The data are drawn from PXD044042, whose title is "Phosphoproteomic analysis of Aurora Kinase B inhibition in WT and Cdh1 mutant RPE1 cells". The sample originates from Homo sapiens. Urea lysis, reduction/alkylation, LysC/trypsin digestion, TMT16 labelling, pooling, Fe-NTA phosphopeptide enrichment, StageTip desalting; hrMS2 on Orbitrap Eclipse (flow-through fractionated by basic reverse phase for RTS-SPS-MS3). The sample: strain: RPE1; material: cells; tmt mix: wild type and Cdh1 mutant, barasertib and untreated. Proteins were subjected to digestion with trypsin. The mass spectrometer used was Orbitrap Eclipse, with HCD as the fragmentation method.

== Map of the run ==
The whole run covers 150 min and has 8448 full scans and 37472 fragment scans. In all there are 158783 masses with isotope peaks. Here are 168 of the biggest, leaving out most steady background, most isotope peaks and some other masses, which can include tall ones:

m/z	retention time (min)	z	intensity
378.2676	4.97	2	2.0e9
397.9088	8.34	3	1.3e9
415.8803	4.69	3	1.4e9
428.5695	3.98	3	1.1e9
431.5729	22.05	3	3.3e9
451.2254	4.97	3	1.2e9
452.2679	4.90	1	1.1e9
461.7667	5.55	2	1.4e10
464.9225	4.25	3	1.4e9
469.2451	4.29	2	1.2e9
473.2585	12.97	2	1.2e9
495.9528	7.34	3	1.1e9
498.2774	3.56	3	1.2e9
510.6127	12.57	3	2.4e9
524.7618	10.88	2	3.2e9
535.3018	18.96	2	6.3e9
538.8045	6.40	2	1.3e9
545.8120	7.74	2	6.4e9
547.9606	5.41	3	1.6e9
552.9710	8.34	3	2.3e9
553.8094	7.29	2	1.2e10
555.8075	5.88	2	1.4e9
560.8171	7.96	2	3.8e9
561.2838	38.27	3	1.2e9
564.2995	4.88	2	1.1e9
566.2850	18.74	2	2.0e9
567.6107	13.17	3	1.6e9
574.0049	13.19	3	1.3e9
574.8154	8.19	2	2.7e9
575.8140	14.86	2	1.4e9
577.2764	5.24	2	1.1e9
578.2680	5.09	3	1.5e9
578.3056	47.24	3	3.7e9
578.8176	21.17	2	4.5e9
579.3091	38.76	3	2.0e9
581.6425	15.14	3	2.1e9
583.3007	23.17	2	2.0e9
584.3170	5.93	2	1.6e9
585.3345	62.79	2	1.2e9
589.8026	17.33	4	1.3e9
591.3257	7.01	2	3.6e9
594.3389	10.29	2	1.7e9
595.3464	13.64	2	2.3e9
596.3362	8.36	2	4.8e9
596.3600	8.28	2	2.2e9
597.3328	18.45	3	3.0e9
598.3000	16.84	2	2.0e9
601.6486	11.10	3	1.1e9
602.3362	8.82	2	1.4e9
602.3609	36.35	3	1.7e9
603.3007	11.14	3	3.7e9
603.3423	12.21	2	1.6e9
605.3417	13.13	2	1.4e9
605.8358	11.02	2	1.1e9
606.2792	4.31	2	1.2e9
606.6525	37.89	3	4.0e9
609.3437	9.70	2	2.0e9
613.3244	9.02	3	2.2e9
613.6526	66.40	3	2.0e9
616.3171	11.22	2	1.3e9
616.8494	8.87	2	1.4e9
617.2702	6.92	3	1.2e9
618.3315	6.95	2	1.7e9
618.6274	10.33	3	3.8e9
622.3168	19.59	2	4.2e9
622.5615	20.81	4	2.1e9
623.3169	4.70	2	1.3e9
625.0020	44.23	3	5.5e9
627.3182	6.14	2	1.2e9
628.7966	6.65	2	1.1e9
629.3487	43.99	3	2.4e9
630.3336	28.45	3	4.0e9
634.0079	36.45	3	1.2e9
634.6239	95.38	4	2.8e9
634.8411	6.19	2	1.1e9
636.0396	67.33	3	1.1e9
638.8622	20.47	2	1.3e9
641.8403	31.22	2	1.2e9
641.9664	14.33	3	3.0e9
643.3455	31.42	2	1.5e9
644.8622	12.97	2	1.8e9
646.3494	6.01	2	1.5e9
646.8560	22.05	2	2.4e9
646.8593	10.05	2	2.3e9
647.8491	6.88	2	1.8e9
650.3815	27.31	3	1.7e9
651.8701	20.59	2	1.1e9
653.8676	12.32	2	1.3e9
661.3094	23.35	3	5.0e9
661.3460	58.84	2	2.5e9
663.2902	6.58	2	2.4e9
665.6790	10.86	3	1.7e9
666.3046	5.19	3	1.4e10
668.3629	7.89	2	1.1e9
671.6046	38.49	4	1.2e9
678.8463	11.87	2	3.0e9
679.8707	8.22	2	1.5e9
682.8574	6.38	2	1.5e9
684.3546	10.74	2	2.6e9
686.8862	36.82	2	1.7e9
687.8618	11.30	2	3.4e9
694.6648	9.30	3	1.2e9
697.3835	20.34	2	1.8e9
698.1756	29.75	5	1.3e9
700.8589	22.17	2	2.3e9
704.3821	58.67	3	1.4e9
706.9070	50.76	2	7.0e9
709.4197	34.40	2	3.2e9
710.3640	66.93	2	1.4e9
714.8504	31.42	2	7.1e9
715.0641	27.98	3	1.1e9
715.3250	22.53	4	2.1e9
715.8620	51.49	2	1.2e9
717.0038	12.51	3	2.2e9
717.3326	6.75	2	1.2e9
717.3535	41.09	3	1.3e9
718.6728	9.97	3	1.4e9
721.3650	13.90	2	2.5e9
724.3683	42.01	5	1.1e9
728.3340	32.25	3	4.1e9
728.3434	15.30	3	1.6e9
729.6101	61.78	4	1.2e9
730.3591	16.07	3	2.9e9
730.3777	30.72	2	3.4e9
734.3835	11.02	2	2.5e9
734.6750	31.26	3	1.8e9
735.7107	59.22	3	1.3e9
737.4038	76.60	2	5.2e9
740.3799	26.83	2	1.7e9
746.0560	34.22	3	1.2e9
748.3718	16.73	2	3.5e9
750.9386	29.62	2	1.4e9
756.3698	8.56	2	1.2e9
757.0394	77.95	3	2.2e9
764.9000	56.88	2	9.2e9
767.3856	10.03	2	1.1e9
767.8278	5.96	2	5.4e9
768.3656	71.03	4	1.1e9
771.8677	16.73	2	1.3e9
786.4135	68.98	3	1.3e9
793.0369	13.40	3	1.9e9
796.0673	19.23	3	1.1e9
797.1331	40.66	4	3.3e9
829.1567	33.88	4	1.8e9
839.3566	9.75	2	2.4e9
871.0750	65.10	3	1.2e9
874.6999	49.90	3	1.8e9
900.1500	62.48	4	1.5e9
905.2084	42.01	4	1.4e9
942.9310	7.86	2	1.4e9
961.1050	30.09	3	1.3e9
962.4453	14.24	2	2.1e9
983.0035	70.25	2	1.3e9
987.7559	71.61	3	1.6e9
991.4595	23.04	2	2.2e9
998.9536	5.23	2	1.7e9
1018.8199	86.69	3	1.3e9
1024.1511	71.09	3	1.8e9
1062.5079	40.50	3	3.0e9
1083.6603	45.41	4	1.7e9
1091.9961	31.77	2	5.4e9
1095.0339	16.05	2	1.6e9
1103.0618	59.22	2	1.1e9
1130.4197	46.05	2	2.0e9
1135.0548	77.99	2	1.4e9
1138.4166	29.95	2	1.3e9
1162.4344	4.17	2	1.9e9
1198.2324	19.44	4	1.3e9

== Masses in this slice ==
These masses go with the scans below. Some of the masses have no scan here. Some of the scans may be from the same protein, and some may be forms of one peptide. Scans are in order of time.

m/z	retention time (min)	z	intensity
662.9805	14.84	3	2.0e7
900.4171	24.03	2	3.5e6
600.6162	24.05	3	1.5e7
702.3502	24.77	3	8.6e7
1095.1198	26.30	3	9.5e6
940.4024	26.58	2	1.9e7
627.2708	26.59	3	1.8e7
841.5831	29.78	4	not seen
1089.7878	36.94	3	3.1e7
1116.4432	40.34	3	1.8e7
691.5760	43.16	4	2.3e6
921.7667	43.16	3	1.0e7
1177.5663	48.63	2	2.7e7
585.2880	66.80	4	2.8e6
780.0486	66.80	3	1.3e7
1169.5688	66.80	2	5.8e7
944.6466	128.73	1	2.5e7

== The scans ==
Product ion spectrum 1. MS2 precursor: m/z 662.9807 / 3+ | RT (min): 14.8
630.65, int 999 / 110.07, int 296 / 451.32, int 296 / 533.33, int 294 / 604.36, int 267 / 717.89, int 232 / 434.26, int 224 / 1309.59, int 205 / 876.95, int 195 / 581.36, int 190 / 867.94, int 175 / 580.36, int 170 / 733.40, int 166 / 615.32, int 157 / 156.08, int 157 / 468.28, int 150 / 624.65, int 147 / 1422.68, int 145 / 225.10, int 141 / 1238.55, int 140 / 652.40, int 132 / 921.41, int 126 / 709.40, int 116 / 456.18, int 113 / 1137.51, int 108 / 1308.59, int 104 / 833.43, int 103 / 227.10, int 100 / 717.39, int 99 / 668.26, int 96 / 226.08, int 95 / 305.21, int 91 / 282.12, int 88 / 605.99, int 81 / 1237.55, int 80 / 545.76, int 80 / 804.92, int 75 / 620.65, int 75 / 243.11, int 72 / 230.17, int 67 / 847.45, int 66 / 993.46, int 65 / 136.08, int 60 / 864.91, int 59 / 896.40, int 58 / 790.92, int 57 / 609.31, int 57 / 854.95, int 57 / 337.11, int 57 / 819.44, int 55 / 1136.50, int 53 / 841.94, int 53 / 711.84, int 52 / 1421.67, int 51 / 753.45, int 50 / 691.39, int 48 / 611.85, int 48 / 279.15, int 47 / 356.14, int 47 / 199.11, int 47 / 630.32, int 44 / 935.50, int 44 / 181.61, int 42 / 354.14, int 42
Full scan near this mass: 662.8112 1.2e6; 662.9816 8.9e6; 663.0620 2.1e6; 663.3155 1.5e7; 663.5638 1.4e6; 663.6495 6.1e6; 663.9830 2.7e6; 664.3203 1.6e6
Match: (+304.21)-YLATSQPRPDSS(+79.97)GSH
Probability correct: 45%
Not ruled out: (+304.21)-YLATSQPRPDS(+79.97)SGSH, probability 35%; (+304.21)-YLATSQPRPDSSGS(+79.97)H, probability 15%
From: Protein tweety homolog 3 (TTYH3, Q9C0H2)
Matched peaks, taking the likeliest candidate:
Imm-H: 110.07
b2+: 581.36
y1+: 156.08
b1+: 468.28
y2-H2O+: 225.10
b3+: 652.40
y9-H3PO4+: 921.41
y5-H3PO4+: 456.18
y13-H3PO4+: 1308.59
b10++: 717.39
y12++: 668.26
intact tag: 305.21
y3-H2O+: 282.12
y12-H3PO4+: 1237.55
y2+: 243.11
Imm-Y: 136.08
y11-H3PO4+: 1136.50
y14-H3PO4+: 1421.67
b4+: 753.45
precursor-H3PO4+++: 630.32

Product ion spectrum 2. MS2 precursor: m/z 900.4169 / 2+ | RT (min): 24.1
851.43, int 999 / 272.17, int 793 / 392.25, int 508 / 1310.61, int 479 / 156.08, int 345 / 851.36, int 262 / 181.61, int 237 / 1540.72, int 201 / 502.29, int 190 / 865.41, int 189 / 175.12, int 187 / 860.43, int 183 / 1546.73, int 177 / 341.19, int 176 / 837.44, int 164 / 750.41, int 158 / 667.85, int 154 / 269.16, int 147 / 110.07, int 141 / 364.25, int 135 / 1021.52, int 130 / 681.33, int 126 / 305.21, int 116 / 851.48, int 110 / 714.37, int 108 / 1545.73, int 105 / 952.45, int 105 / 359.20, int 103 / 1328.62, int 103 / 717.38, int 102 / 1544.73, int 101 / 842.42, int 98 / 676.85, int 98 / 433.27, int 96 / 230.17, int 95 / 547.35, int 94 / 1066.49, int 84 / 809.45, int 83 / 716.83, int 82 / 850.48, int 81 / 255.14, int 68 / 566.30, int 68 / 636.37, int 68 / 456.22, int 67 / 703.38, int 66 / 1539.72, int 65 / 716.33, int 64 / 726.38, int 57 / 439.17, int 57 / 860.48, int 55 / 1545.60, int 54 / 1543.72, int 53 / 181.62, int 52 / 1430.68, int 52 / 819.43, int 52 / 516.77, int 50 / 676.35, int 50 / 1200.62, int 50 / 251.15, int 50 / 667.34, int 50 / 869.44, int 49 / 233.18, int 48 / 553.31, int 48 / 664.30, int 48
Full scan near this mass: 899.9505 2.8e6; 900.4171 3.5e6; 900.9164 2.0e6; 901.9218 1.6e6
Match: (+304.21)-SPFNSPSPQDS(+79.97)PR
Probability correct: 99%
From: Nuclear factor 1 C-type (NFIC, P08651)
Matched peaks:
precursor-H3PO4++: 851.43
y2+: 272.17
b1+: 392.25
y12-H3PO4+: 1310.61
y8-H3PO4+: 865.41
y1+: 175.12
y3-H3PO4+: 341.19
b5+: 837.44
b4+: 750.41
a1+: 364.25
b7+: 1021.52
y6-H3PO4+: 681.33
intact tag: 305.21
y9-H3PO4+: 952.45
y10-H3PO4+: 1066.49
a5+: 809.45
y2-NH3+: 255.14
b3+: 636.37
y4-H3PO4+: 456.22
y3+: 439.17
b11-H3PO4+: 1430.68
b5-H2O+: 819.43

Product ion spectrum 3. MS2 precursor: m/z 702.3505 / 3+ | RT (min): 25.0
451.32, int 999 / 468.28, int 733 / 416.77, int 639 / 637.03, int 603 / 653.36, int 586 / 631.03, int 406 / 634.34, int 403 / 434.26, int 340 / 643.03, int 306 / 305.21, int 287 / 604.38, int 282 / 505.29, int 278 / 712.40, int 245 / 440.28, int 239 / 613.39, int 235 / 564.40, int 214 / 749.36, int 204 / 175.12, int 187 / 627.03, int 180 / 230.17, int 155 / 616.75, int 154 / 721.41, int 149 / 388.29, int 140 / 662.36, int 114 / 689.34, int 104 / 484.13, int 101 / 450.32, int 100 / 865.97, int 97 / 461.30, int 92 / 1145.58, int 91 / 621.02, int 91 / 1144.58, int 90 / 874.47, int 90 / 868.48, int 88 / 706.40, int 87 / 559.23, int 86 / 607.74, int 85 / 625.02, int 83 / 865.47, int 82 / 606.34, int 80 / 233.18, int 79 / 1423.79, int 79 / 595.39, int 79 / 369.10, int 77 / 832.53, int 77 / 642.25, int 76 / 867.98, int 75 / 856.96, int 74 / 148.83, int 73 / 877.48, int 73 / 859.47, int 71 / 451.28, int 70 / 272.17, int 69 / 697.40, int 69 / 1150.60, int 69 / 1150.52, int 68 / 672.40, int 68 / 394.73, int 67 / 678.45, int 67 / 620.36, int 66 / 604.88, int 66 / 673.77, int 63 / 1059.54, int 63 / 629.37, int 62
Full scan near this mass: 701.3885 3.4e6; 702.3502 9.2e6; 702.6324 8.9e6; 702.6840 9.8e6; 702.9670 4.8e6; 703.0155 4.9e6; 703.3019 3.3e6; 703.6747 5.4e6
Match: unassigned

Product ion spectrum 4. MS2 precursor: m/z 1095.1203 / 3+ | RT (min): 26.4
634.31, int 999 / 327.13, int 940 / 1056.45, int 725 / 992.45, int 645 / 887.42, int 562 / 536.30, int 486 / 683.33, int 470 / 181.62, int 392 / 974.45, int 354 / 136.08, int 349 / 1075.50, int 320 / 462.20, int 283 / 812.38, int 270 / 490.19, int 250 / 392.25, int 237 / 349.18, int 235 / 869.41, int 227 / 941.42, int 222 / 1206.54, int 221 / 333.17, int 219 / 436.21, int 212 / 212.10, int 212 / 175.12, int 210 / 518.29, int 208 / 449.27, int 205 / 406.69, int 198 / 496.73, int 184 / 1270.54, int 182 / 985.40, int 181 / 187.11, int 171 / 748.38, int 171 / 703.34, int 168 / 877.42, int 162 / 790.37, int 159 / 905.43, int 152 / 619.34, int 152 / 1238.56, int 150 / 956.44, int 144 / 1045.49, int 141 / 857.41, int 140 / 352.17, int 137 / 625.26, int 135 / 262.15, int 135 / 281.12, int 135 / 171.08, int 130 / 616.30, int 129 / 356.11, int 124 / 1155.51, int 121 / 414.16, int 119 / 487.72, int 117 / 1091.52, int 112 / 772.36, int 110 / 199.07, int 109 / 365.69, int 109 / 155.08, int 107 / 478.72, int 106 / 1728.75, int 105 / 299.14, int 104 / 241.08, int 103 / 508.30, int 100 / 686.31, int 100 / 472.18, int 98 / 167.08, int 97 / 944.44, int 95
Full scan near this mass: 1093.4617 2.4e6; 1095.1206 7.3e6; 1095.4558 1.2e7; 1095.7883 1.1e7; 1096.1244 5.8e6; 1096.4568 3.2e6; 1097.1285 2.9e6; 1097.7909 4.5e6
Match: (+304.21)-SGSM(+15.99)EEDVDTSPGGDYYTSPSS(+79.97)PTSSSR
Probability correct: 98%
From: Nuclear factor 1 C-type (NFIC, P08651)
Matched peaks:
y6+: 634.31
int(PGGD): 327.13
b7+: 1056.45
b7-CH4SO+: 992.45
y9-H3PO4+: 887.42
b3+: 536.30
b4+: 683.33
y10-H3PO4+: 974.45
Imm-Y: 136.08
y11-H3PO4+: 1075.50
b5+: 812.38
int(PGGDY): 490.19
b1+: 392.25
y3+: 349.18
b6+: 941.42
b9-CH4SO+: 1206.54
y4+: 436.21
int(PGG): 212.10
y1+: 175.12
b3-H2O+: 518.29
b2+: 449.27
b9+: 1270.54
y9+: 985.40
b5-CH4SO+: 748.38
y7-H3PO4+: 703.34
b6-CH4SO+: 877.42
y8-H3PO4+: 790.37
b4-CH4SO+: 619.34
y12-H3PO4+: 1238.56
y7-H3PO4++: 352.17
y2+: 262.15
y6-H2O+: 616.30
b8+: 1155.51
b8-CH4SO+: 1091.52
int(PG): 155.08
a3+: 508.30

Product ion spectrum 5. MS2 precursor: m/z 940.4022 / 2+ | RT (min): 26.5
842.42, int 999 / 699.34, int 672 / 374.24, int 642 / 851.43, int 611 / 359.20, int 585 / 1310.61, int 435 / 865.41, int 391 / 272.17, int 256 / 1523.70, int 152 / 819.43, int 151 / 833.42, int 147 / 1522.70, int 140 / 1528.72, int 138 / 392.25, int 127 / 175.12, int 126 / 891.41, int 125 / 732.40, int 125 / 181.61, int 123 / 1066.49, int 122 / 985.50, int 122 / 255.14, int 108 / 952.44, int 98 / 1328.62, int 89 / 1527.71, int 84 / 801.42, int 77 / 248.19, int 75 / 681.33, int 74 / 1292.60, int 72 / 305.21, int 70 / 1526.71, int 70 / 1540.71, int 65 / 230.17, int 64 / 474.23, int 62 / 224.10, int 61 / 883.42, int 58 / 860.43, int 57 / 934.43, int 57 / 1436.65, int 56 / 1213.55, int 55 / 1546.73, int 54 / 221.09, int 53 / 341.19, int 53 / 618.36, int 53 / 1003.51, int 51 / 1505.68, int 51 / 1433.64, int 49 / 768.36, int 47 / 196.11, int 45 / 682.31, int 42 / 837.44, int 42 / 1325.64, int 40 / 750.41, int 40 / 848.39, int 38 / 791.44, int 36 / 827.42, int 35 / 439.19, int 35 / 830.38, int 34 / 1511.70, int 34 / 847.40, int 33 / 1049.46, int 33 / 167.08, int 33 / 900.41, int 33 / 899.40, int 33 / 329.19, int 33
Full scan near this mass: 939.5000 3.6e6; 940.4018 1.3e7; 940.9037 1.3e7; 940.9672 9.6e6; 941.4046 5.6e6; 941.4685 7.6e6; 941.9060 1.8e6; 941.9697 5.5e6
Against scan 2, this peptide measures about 79.97 Da heavier. Shared peaks include that scan's y1+ and y2+. Moved by the same mass: scan 2's b4+ to 830.38.
Match: (+304.21)-S(+79.97)PFNSPS(+79.97)PQDSPR
Probability correct: 98%
From: Nuclear factor 1 C-type (NFIC, P08651)
Matched peaks:
y6+: 699.34
y3+: 359.20
y12-H3PO4+: 1310.61
y8-H3PO4+: 865.41
y2+: 272.17
b5-H3PO4+: 819.43
y1+: 175.12
precursor-H3PO4++: 891.41
b4-H3PO4+: 732.40
y10-H3PO4+: 1066.49
y2-NH3+: 255.14
y9-H3PO4+: 952.44
y6-H2O+: 681.33
intact tag: 305.21
y4+: 474.23
y11-H3PO4+: 1213.55
y3-H2O+: 341.19
b3-H3PO4+: 618.36
y7-H3PO4+: 768.36
y6-NH3+: 682.31
b4+: 830.38
b5-H2O+: 899.40

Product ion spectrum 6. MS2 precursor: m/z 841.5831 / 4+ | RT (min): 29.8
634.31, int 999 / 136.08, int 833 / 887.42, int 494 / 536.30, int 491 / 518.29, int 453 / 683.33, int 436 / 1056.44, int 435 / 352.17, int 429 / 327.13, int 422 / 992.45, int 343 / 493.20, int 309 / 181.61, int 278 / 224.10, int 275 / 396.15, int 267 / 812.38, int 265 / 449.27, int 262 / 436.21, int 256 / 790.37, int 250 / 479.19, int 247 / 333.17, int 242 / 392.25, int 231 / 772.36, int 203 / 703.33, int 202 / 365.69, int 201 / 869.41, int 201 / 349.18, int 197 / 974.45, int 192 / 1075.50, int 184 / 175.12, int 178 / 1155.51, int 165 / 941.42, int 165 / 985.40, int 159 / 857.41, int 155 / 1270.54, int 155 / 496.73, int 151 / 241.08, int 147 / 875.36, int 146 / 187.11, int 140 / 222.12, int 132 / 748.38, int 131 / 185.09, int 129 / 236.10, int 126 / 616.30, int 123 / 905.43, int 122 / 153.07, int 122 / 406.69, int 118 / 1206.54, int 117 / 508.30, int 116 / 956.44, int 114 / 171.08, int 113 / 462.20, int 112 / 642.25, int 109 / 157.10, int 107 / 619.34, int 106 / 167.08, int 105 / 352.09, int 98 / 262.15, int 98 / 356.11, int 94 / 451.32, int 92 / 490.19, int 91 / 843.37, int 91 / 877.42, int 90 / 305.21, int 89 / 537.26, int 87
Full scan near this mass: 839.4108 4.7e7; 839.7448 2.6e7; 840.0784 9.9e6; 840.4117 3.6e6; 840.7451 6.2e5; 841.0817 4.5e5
Relative to scan 4, this peptide measures about 79.96 Da heavier. The peaks in common include that scan's b8+, b9+, y1+, y2+, y3+, y4+, y6+ and y9+.
Match: (+304.21)-SGSM(+15.99)EEDVDTS(+79.97)PGGDYYTSPSS(+79.97)PTSSSR
Probability correct: 80%
Not ruled out: (+304.21)-SGSM(+15.99)EEDVDTSPGGDY(+79.97)YTSPSS(+79.97)PTSSSR, probability 5%; (+304.21)-SGSM(+15.99)EEDVDT(+79.97)SPGGDYYTSPSS(+79.97)PTSSSR, probability 5%; (+304.21)-SGSM(+15.99)EEDVDTSPGGDYY(+79.97)TSPSS(+79.97)PTSSSR, probability 5%
From: Nuclear factor 1 C-type (NFIC, P08651)
Matched peaks, taking the likeliest candidate:
y6+: 634.31
Imm-Y: 136.08
y9-H3PO4+: 887.42
b3+: 536.30
b3-H2O+: 518.29
b4+: 683.33
b7+: 1056.44
y7-H3PO4++: 352.17
int(PGGD): 327.13
b7-CH4SO+: 992.45
y9++: 493.20
b5+: 812.38
b2+: 449.27
y4+: 436.21
y8-H3PO4+: 790.37
b1+: 392.25
y7-H3PO4+: 703.33
y3+: 349.18
y10-H3PO4+: 974.45
y11-H3PO4+: 1075.50
y1+: 175.12
b8+: 1155.51
b6+: 941.42
y9+: 985.40
b9+: 1270.54
b5-CH4SO+: 748.38
int(SP): 185.09
y6-H2O+: 616.30
b9-CH4SO+: 1206.54
a3+: 508.30
int(SP-CO): 157.10
b4-CH4SO+: 619.34
int(SP-H2O): 167.08
int(PSS(+79.97)): 352.09
y2+: 262.15
int(PGGDY): 490.19
b6-CH4SO+: 877.42
intact tag: 305.21
y5+: 537.26

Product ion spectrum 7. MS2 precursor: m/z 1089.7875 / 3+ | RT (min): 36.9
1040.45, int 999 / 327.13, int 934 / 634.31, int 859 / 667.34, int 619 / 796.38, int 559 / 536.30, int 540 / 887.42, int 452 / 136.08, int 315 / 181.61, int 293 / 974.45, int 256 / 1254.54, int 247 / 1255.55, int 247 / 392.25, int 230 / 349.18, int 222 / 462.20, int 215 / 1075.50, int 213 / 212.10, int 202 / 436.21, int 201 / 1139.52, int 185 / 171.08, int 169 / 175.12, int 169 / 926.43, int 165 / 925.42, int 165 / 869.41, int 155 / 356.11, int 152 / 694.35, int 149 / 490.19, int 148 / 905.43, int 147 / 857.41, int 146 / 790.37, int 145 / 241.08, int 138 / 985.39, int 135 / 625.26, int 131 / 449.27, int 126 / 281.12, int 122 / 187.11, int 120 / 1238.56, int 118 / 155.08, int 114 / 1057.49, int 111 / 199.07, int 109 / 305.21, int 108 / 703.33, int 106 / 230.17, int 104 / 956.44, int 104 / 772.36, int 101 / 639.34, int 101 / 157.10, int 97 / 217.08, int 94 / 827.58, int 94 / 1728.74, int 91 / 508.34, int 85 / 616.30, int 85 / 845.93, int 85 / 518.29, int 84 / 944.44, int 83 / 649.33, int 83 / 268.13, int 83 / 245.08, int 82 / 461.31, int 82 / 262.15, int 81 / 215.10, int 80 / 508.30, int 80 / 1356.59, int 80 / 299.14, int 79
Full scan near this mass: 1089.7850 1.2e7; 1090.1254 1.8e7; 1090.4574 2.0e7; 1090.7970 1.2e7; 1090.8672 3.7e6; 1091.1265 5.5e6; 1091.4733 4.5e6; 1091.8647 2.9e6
Against scan 4, the neutral mass is about 16.00 Da lighter. The peaks in common include that scan's b2+, b3+, y1+, y2+, y3+, y4+, y6+ and y9+. Moved by the same mass: that scan's b4+ to 667.34, b5+ to 796.38, b6+ to 925.42, b7+ to 1040.45, b8+ to 1139.52.
Match: (+304.21)-SGSMEEDVDTSPGGDYYTSPSS(+79.97)PTSSSR
Probability correct: 95%
From: Nuclear factor 1 C-type (NFIC, P08651)
Matched peaks:
b7+: 1040.45
int(PGGD): 327.13
y6+: 634.31
b4+: 667.34
b5+: 796.38
b3+: 536.30
y9-H3PO4+: 887.42
Imm-Y: 136.08
y10-H3PO4+: 974.45
b9+: 1254.54
b9+ iso1: 1255.55
b1+: 392.25
y3+: 349.18
y11-H3PO4+: 1075.50
int(PGG): 212.10
y4+: 436.21
b8+: 1139.52
y1+: 175.12
b6+ iso1: 926.43
b6+: 925.42
int(PGGDY): 490.19
y8-H3PO4+: 790.37
y9+: 985.39
b2+: 449.27
int(DV-CO): 187.11
y12-H3PO4+: 1238.56
int(PG): 155.08
int(DT-H2O): 199.07
intact tag: 305.21
y7-H3PO4+: 703.33
a4+: 639.34
int(DT): 217.08
y6-H2O+: 616.30
b3-H2O+: 518.29
b4-H2O+: 649.33
int(ED): 245.08
y2+: 262.15
int(DV): 215.10
a3+: 508.30

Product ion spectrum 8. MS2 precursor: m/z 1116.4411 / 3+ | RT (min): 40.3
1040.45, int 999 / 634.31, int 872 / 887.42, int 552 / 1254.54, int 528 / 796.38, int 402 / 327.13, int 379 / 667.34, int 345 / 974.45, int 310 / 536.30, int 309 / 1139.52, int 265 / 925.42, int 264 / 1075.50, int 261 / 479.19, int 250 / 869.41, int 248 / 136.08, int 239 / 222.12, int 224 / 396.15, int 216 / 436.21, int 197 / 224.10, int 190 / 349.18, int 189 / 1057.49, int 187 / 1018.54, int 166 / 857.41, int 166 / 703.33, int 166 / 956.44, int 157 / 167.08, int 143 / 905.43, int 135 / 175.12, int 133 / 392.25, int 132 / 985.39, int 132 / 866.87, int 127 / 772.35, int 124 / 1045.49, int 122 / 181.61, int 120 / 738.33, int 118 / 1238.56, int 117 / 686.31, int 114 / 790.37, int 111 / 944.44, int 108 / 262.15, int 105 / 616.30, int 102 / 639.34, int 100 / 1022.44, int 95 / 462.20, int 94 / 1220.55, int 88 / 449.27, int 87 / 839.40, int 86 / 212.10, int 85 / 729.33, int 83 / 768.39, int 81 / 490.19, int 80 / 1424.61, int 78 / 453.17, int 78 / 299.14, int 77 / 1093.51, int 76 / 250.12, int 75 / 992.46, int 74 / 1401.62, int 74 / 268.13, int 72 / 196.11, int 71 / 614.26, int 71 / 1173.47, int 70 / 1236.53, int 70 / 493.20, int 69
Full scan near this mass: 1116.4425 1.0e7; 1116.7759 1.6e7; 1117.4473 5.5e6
Relative to scan 7, the neutral mass is about 79.96 Da heavier. Recurring here: scan 7's b8+, b9+, y1+, y2+, y3+, y4+, y6+ and y9+.
Match: (+304.21)-SGSMEEDVDTS(+79.97)PGGDYYTSPSS(+79.97)PTSSSR
Probability correct: 90%
From: Nuclear factor 1 C-type (NFIC, P08651)
Matched peaks:
b7+: 1040.45
y6+: 634.31
y9-H3PO4+: 887.42
b9+: 1254.54
b5+: 796.38
int(PGGD): 327.13
b4+: 667.34
y10-H3PO4+: 974.45
b3+: 536.30
b8+: 1139.52
b6+: 925.42
y11-H3PO4+: 1075.50
Imm-Y: 136.08
y4+: 436.21
y3+: 349.18
y7-H3PO4+: 703.33
y1+: 175.12
b1+: 392.25
y9+: 985.39
y12-H3PO4+: 1238.56
y8-H3PO4+: 790.37
y2+: 262.15
y6-H2O+: 616.30
a4+: 639.34
b7-H2O+: 1022.44
b2+: 449.27
int(PGG): 212.10
a5+: 768.39
int(PGGDY): 490.19
b11-H3PO4+: 1424.61
y13-H3PO4+: 1401.62
y11+: 1173.47
b9-H2O+: 1236.53
y9++: 493.20

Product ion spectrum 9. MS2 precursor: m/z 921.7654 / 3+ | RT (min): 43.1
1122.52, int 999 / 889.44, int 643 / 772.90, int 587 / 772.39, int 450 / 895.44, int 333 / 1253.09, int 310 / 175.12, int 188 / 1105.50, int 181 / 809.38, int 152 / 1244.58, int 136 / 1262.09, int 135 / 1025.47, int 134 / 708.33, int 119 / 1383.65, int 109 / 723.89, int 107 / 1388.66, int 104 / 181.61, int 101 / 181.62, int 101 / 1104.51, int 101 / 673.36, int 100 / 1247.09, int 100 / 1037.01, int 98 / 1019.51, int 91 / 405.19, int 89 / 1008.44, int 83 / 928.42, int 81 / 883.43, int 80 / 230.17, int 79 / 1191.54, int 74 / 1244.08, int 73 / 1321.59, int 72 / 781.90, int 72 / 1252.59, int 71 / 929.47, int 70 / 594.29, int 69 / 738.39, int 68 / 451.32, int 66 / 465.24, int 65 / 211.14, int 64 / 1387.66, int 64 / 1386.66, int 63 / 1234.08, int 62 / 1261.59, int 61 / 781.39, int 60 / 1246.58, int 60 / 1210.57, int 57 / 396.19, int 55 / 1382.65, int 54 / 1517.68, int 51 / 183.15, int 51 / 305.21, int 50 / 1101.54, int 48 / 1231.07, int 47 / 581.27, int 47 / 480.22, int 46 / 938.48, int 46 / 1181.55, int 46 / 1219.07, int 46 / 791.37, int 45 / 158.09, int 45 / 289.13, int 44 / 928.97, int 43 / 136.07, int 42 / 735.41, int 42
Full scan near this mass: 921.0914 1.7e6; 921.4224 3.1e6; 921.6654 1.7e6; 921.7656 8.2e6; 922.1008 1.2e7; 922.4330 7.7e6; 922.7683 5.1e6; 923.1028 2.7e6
Match: (+304.21)-C(+57.02)ENTPLIGRES(+79.97)PPPSYTSSMR
Probability correct: 99%
From: Protein tweety homolog 3 (TTYH3, Q9C0H2)
Matched peaks:
y10+: 1122.52
b11-H3PO4++ iso1: 772.90
b11-H3PO4++: 772.39
y1+: 175.12
y10-NH3+: 1105.50
b4+: 809.38
y9+: 1025.47
b3+: 708.33
y10-H2O+: 1104.51
b9++: 673.36
b6+: 1019.51
y9-NH3+: 1008.44
y8+: 928.42
y11-H3PO4+: 1191.54
y17-H3PO4++ iso1: 929.47
b2+: 594.29
b1+: 465.24
int(PL): 211.14
int(PL-CO): 183.15
intact tag: 305.21
y5+: 581.27
y4+: 480.22
b4-H2O+: 791.37
y1-NH3+: 158.09
y2-NH3+: 289.13
y17-H3PO4++: 928.97
Imm-Y: 136.07

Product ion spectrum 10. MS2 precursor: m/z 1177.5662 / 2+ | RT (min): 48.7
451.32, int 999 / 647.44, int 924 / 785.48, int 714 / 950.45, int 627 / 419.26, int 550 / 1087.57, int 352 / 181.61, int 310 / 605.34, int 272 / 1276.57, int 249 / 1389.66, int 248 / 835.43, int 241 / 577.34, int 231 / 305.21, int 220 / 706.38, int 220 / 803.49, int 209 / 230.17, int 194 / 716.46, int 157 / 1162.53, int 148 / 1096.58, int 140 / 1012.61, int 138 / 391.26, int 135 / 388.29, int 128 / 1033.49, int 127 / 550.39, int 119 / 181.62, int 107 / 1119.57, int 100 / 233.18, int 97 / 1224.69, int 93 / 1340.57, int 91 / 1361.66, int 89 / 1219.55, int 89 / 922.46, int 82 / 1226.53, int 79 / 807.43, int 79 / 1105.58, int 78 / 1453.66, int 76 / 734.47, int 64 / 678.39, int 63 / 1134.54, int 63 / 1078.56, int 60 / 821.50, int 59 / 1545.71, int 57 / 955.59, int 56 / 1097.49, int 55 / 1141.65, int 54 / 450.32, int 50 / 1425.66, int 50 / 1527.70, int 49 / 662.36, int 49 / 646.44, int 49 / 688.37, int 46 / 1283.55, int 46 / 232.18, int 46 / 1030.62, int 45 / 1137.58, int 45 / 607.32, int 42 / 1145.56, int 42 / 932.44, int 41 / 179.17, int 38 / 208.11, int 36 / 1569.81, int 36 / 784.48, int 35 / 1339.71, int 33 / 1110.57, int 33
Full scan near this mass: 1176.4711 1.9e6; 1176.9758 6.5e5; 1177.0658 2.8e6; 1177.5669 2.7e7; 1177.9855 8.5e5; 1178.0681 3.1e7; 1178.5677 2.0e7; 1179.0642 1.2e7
Match: (+304.21)-NWTEDM(+15.99)EGGISS(+79.97)PVK(+304.21)
Probability correct: 50%
Not ruled out: (+304.21)-NWTEDM(+15.99)EGGIS(+79.97)SPVK(+304.21), probability 45%
From: Nuclear factor 1 C-type (NFIC, P08651)
Matched peaks, taking the likeliest candidate:
y1+: 451.32
y3+: 647.44
b5+: 950.45
b1+: 419.26
b2+: 605.34
b9-CH4SO+: 1276.57
b10-CH4SO+: 1389.66
b4+: 835.43
a2+: 577.34
intact tag: 305.21
b3+: 706.38
y5-H3PO4+: 803.49
y4-H3PO4+: 716.46
b7-CH4SO+: 1162.53
a1+: 391.26
b6-CH4SO+: 1033.49
y2+: 550.39
b9+: 1340.57
b8-CH4SO+: 1219.55
a5+: 922.46
b7+: 1226.53
a4+: 807.43
b10+: 1453.66
a3+: 678.39
b6+: 1097.49
a10+: 1425.66
b3-H2O+: 688.37
b8+: 1283.55
y8-H3PO4+: 1030.62
precursor-CH4SO++: 1145.56
b5-H2O+: 932.44

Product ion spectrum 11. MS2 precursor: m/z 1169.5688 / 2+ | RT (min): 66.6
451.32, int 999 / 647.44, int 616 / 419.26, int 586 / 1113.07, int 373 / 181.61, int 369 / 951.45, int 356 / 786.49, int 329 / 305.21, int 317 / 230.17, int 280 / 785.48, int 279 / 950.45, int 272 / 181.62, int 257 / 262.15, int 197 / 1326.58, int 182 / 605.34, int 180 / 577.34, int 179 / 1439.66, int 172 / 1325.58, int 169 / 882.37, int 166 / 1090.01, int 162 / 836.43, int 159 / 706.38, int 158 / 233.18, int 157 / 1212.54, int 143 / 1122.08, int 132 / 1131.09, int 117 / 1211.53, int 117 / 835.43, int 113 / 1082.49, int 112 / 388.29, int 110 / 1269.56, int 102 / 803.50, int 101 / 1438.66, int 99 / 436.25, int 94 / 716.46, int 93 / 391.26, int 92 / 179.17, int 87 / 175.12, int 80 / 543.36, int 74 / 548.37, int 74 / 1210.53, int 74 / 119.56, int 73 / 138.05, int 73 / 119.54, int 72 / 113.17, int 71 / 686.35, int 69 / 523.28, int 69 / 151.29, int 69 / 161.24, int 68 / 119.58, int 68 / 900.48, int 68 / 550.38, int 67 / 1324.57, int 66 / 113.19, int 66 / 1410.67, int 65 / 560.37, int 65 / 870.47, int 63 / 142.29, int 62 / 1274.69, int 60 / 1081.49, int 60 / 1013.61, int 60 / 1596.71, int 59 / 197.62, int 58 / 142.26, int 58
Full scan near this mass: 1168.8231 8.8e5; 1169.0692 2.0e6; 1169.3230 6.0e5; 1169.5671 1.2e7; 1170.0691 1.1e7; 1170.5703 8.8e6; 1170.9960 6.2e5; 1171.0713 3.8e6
Match: (+304.21)-NWTEDMEGGISS(+79.97)PVK(+304.21)
Probability correct: 95%
Not ruled out: (+304.21)-NWTEDMEGGIS(+79.97)SPVK(+304.21), probability 5%
From: Nuclear factor 1 C-type (NFIC, P08651)
Matched peaks, taking the likeliest candidate:
y1+: 451.32
y3+: 647.44
b1+: 419.26
intact tag: 305.21
b5+: 950.45
b2+: 605.34
a2+: 577.34
b3+: 706.38
b4+: 835.43
y5-H3PO4+: 803.50
y4-H3PO4+: 716.46
a1+: 391.26
b7+: 1210.53
y2+: 550.38
b9+: 1324.57
b6+: 1081.49

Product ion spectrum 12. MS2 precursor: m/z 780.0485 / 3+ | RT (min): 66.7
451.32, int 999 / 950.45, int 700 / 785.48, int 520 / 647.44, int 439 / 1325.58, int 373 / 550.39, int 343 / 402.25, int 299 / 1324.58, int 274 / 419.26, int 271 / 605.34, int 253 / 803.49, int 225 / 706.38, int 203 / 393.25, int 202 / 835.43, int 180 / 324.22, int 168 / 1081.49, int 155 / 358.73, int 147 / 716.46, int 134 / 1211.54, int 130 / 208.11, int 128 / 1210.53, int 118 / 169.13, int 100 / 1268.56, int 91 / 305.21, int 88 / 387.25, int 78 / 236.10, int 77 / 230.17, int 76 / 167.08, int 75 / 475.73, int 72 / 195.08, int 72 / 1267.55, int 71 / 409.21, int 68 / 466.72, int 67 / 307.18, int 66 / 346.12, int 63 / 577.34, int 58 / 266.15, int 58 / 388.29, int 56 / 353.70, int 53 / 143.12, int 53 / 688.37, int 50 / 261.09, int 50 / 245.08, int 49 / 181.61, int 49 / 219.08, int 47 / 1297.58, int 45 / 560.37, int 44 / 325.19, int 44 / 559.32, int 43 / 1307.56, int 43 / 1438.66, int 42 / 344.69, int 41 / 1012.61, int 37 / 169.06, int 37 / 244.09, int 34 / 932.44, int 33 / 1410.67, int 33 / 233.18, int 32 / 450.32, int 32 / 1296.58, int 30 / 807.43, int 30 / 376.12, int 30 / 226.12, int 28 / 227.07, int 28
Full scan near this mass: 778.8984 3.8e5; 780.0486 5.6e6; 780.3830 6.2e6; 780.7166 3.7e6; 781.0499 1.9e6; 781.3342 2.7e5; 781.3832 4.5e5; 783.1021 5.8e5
Same neutral mass as scan 11, in a different charge state and at about the same time. The peaks in common include scan 11's b4+, b5+, b6+, b7+, b9+, y1+, y2+ and y3+.
Match: (+304.21)-NWTEDMEGGISS(+79.97)PVK(+304.21)
Probability correct: 99%
From: Nuclear factor 1 C-type (NFIC, P08651)
Matched peaks:
y1+: 451.32
b5+: 950.45
y3+: 647.44
b9+ iso1: 1325.58
y2+: 550.39
y5-H3PO4++: 402.25
b9+: 1324.58
b1+: 419.26
b2+: 605.34
y5-H3PO4+: 803.49
b3+: 706.38
b4+: 835.43
y3++: 324.22
b6+: 1081.49
y4-H3PO4++: 358.73
y4-H3PO4+: 716.46
b7+ iso1: 1211.54
b7+: 1210.53
b8+ iso1: 1268.56
intact tag: 305.21
b8+: 1267.55
int(TED): 346.12
a2+: 577.34
b3-H2O+: 688.37
int(ME): 261.09
int(ED): 245.08
a9+ iso1: 1297.58
int(EGG): 244.09
b5-H2O+: 932.44
a9+: 1296.58
a4+: 807.43
int(EDM): 376.12
int(ED-H2O): 227.07

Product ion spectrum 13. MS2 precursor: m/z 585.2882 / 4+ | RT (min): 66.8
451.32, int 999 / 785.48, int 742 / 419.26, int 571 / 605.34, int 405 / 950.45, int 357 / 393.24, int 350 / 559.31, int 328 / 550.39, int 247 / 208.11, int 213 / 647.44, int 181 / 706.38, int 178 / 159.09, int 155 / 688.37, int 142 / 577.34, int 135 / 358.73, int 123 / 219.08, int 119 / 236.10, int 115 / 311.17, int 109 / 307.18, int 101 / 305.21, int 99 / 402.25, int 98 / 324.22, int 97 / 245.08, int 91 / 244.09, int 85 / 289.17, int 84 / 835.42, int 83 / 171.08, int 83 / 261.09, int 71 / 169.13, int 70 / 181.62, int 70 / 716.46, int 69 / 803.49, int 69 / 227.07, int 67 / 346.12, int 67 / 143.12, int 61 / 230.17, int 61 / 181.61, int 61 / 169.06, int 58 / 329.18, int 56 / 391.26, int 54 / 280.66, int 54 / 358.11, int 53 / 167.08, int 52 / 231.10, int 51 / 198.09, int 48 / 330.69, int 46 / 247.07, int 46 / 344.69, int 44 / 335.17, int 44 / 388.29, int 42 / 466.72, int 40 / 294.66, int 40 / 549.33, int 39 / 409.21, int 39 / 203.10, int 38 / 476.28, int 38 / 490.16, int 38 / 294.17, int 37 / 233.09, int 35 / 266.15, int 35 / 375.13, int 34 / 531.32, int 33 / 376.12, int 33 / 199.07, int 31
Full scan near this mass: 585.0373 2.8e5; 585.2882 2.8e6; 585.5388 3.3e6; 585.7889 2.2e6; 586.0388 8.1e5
Same neutral mass as scan 12, in a different charge state and at about the same time. Shared peaks include that scan's b2+, b3+, b4+, b5+, y1+, y2+, y3+ and y3++.
Match: (+304.21)-NWTEDMEGGISS(+79.97)PVK(+304.21)
Probability correct: 99%
From: Nuclear factor 1 C-type (NFIC, P08651)
Matched peaks:
y1+: 451.32
b1+: 419.26
b2+: 605.34
b5+: 950.45
y2+: 550.39
y3+: 647.44
b3+: 706.38
Imm-W: 159.09
b3-H2O+: 688.37
a2+: 577.34
y4-H3PO4++: 358.73
int(DM-CO): 219.08
intact tag: 305.21
y5-H3PO4++: 402.25
y3++: 324.22
int(ED): 245.08
int(EGG): 244.09
b4+: 835.42
int(ME): 261.09
y4-H3PO4+: 716.46
y5-H3PO4+: 803.49
int(ED-H2O): 227.07
int(TED): 346.12
a1+: 391.26
int(EDM-H2O): 358.11
int(TE): 231.10
int(DM): 247.07
int(TE-CO): 203.10
int(ME-CO): 233.09
int(MEGG): 375.13
int(EDM): 376.12

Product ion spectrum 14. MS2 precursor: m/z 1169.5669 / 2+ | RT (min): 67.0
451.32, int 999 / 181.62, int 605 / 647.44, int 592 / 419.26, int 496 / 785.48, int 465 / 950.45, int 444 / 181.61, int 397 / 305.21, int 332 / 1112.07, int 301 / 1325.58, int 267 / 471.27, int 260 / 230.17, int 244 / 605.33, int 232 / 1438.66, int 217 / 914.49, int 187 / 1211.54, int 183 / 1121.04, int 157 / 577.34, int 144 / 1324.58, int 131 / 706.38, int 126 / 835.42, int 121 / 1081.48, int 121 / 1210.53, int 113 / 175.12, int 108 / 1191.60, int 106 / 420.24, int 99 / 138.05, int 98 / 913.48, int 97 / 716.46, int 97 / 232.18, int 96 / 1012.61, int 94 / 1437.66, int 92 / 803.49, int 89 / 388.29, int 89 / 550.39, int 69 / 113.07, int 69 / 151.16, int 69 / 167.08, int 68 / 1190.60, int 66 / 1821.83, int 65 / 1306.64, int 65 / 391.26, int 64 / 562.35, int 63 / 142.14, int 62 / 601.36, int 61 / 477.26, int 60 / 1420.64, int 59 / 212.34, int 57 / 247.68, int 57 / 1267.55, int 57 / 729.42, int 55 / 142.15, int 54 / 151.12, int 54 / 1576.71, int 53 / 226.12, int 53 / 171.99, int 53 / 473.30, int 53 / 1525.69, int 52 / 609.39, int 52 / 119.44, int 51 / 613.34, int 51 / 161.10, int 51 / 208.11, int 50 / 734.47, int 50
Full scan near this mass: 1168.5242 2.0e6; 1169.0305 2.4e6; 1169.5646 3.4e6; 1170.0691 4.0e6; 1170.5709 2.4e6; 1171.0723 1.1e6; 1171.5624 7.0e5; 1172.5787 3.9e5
Same precursor as scan 11 and at about the same time. A modification may sit on another residue here, which would move the fragments between the two sites. The peaks in common include that scan's b4+, b5+, b6+, b7+, b9+, y1+, y2+ and y3+.
Match: (+304.21)-NWTEDMEGGIS(+79.97)SPVK(+304.21)
Probability correct: 55%
Not ruled out: (+304.21)-NWTEDMEGGISS(+79.97)PVK(+304.21), probability 40%
From: Nuclear factor 1 C-type (NFIC, P08651)
Matched peaks, taking the likeliest candidate:
y1+: 451.32
y3+: 647.44
b1+: 419.26
b5+: 950.45
intact tag: 305.21
b2+: 605.33
a2+: 577.34
b9+: 1324.58
b3+: 706.38
b4+: 835.42
b6+: 1081.48
b7+: 1210.53
y4-H2O+: 716.46
b10+: 1437.66
y5-H3PO4+: 803.49
y2+: 550.39
a1+: 391.26
b10-NH3+: 1420.64
b8+: 1267.55
y4+: 734.47

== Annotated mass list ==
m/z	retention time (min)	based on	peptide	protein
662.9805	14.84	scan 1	(+304.21)-YLATSQPRPDSS(+79.97)GSH (site uncertain)	TTYH3
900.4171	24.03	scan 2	(+304.21)-SPFNSPSPQDS(+79.97)PR	NFIC
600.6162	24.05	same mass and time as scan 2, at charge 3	(+304.21)-SPFNSPSPQDS(+79.97)PR	NFIC
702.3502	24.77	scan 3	not assigned	-
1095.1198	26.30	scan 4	(+304.21)-SGSM(+15.99)EEDVDTSPGGDYYTSPSS(+79.97)PTSSSR	NFIC
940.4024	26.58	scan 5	(+304.21)-S(+79.97)PFNSPS(+79.97)PQDSPR	NFIC
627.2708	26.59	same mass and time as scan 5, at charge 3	(+304.21)-S(+79.97)PFNSPS(+79.97)PQDSPR	NFIC
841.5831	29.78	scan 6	(+304.21)-SGSM(+15.99)EEDVDTS(+79.97)PGGDYYTSPSS(+79.97)PTSSSR (site uncertain)	NFIC
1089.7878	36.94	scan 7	(+304.21)-SGSMEEDVDTSPGGDYYTSPSS(+79.97)PTSSSR	NFIC
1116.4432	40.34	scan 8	(+304.21)-SGSMEEDVDTS(+79.97)PGGDYYTSPSS(+79.97)PTSSSR	NFIC
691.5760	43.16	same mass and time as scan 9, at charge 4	(+304.21)-C(+57.02)ENTPLIGRES(+79.97)PPPSYTSSMR	TTYH3
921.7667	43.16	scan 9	(+304.21)-C(+57.02)ENTPLIGRES(+79.97)PPPSYTSSMR	TTYH3
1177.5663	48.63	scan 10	(+304.21)-NWTEDM(+15.99)EGGISS(+79.97)PVK(+304.21) (site uncertain)	NFIC
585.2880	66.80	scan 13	(+304.21)-NWTEDMEGGISS(+79.97)PVK(+304.21)	NFIC
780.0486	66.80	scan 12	(+304.21)-NWTEDMEGGISS(+79.97)PVK(+304.21)	NFIC
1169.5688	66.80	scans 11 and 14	(+304.21)-NWTEDMEGGISS(+79.97)PVK(+304.21) (site uncertain)	NFIC
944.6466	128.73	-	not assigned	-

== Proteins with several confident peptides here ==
- Scans 1 and 9: 2 peptides of Protein tweety homolog 3 (TTYH3, Q9C0H2). These scans cover residues 486-506 and 509-523 of its 523 residues.
- Scans 2, 4, 5, 6, 7, 8, 10, 11, 12, 13 and 14: 3 peptides of Nuclear factor 1 C-type (NFIC, P08651). These scans cover residues 284-326 and 333-345 of its 508 residues.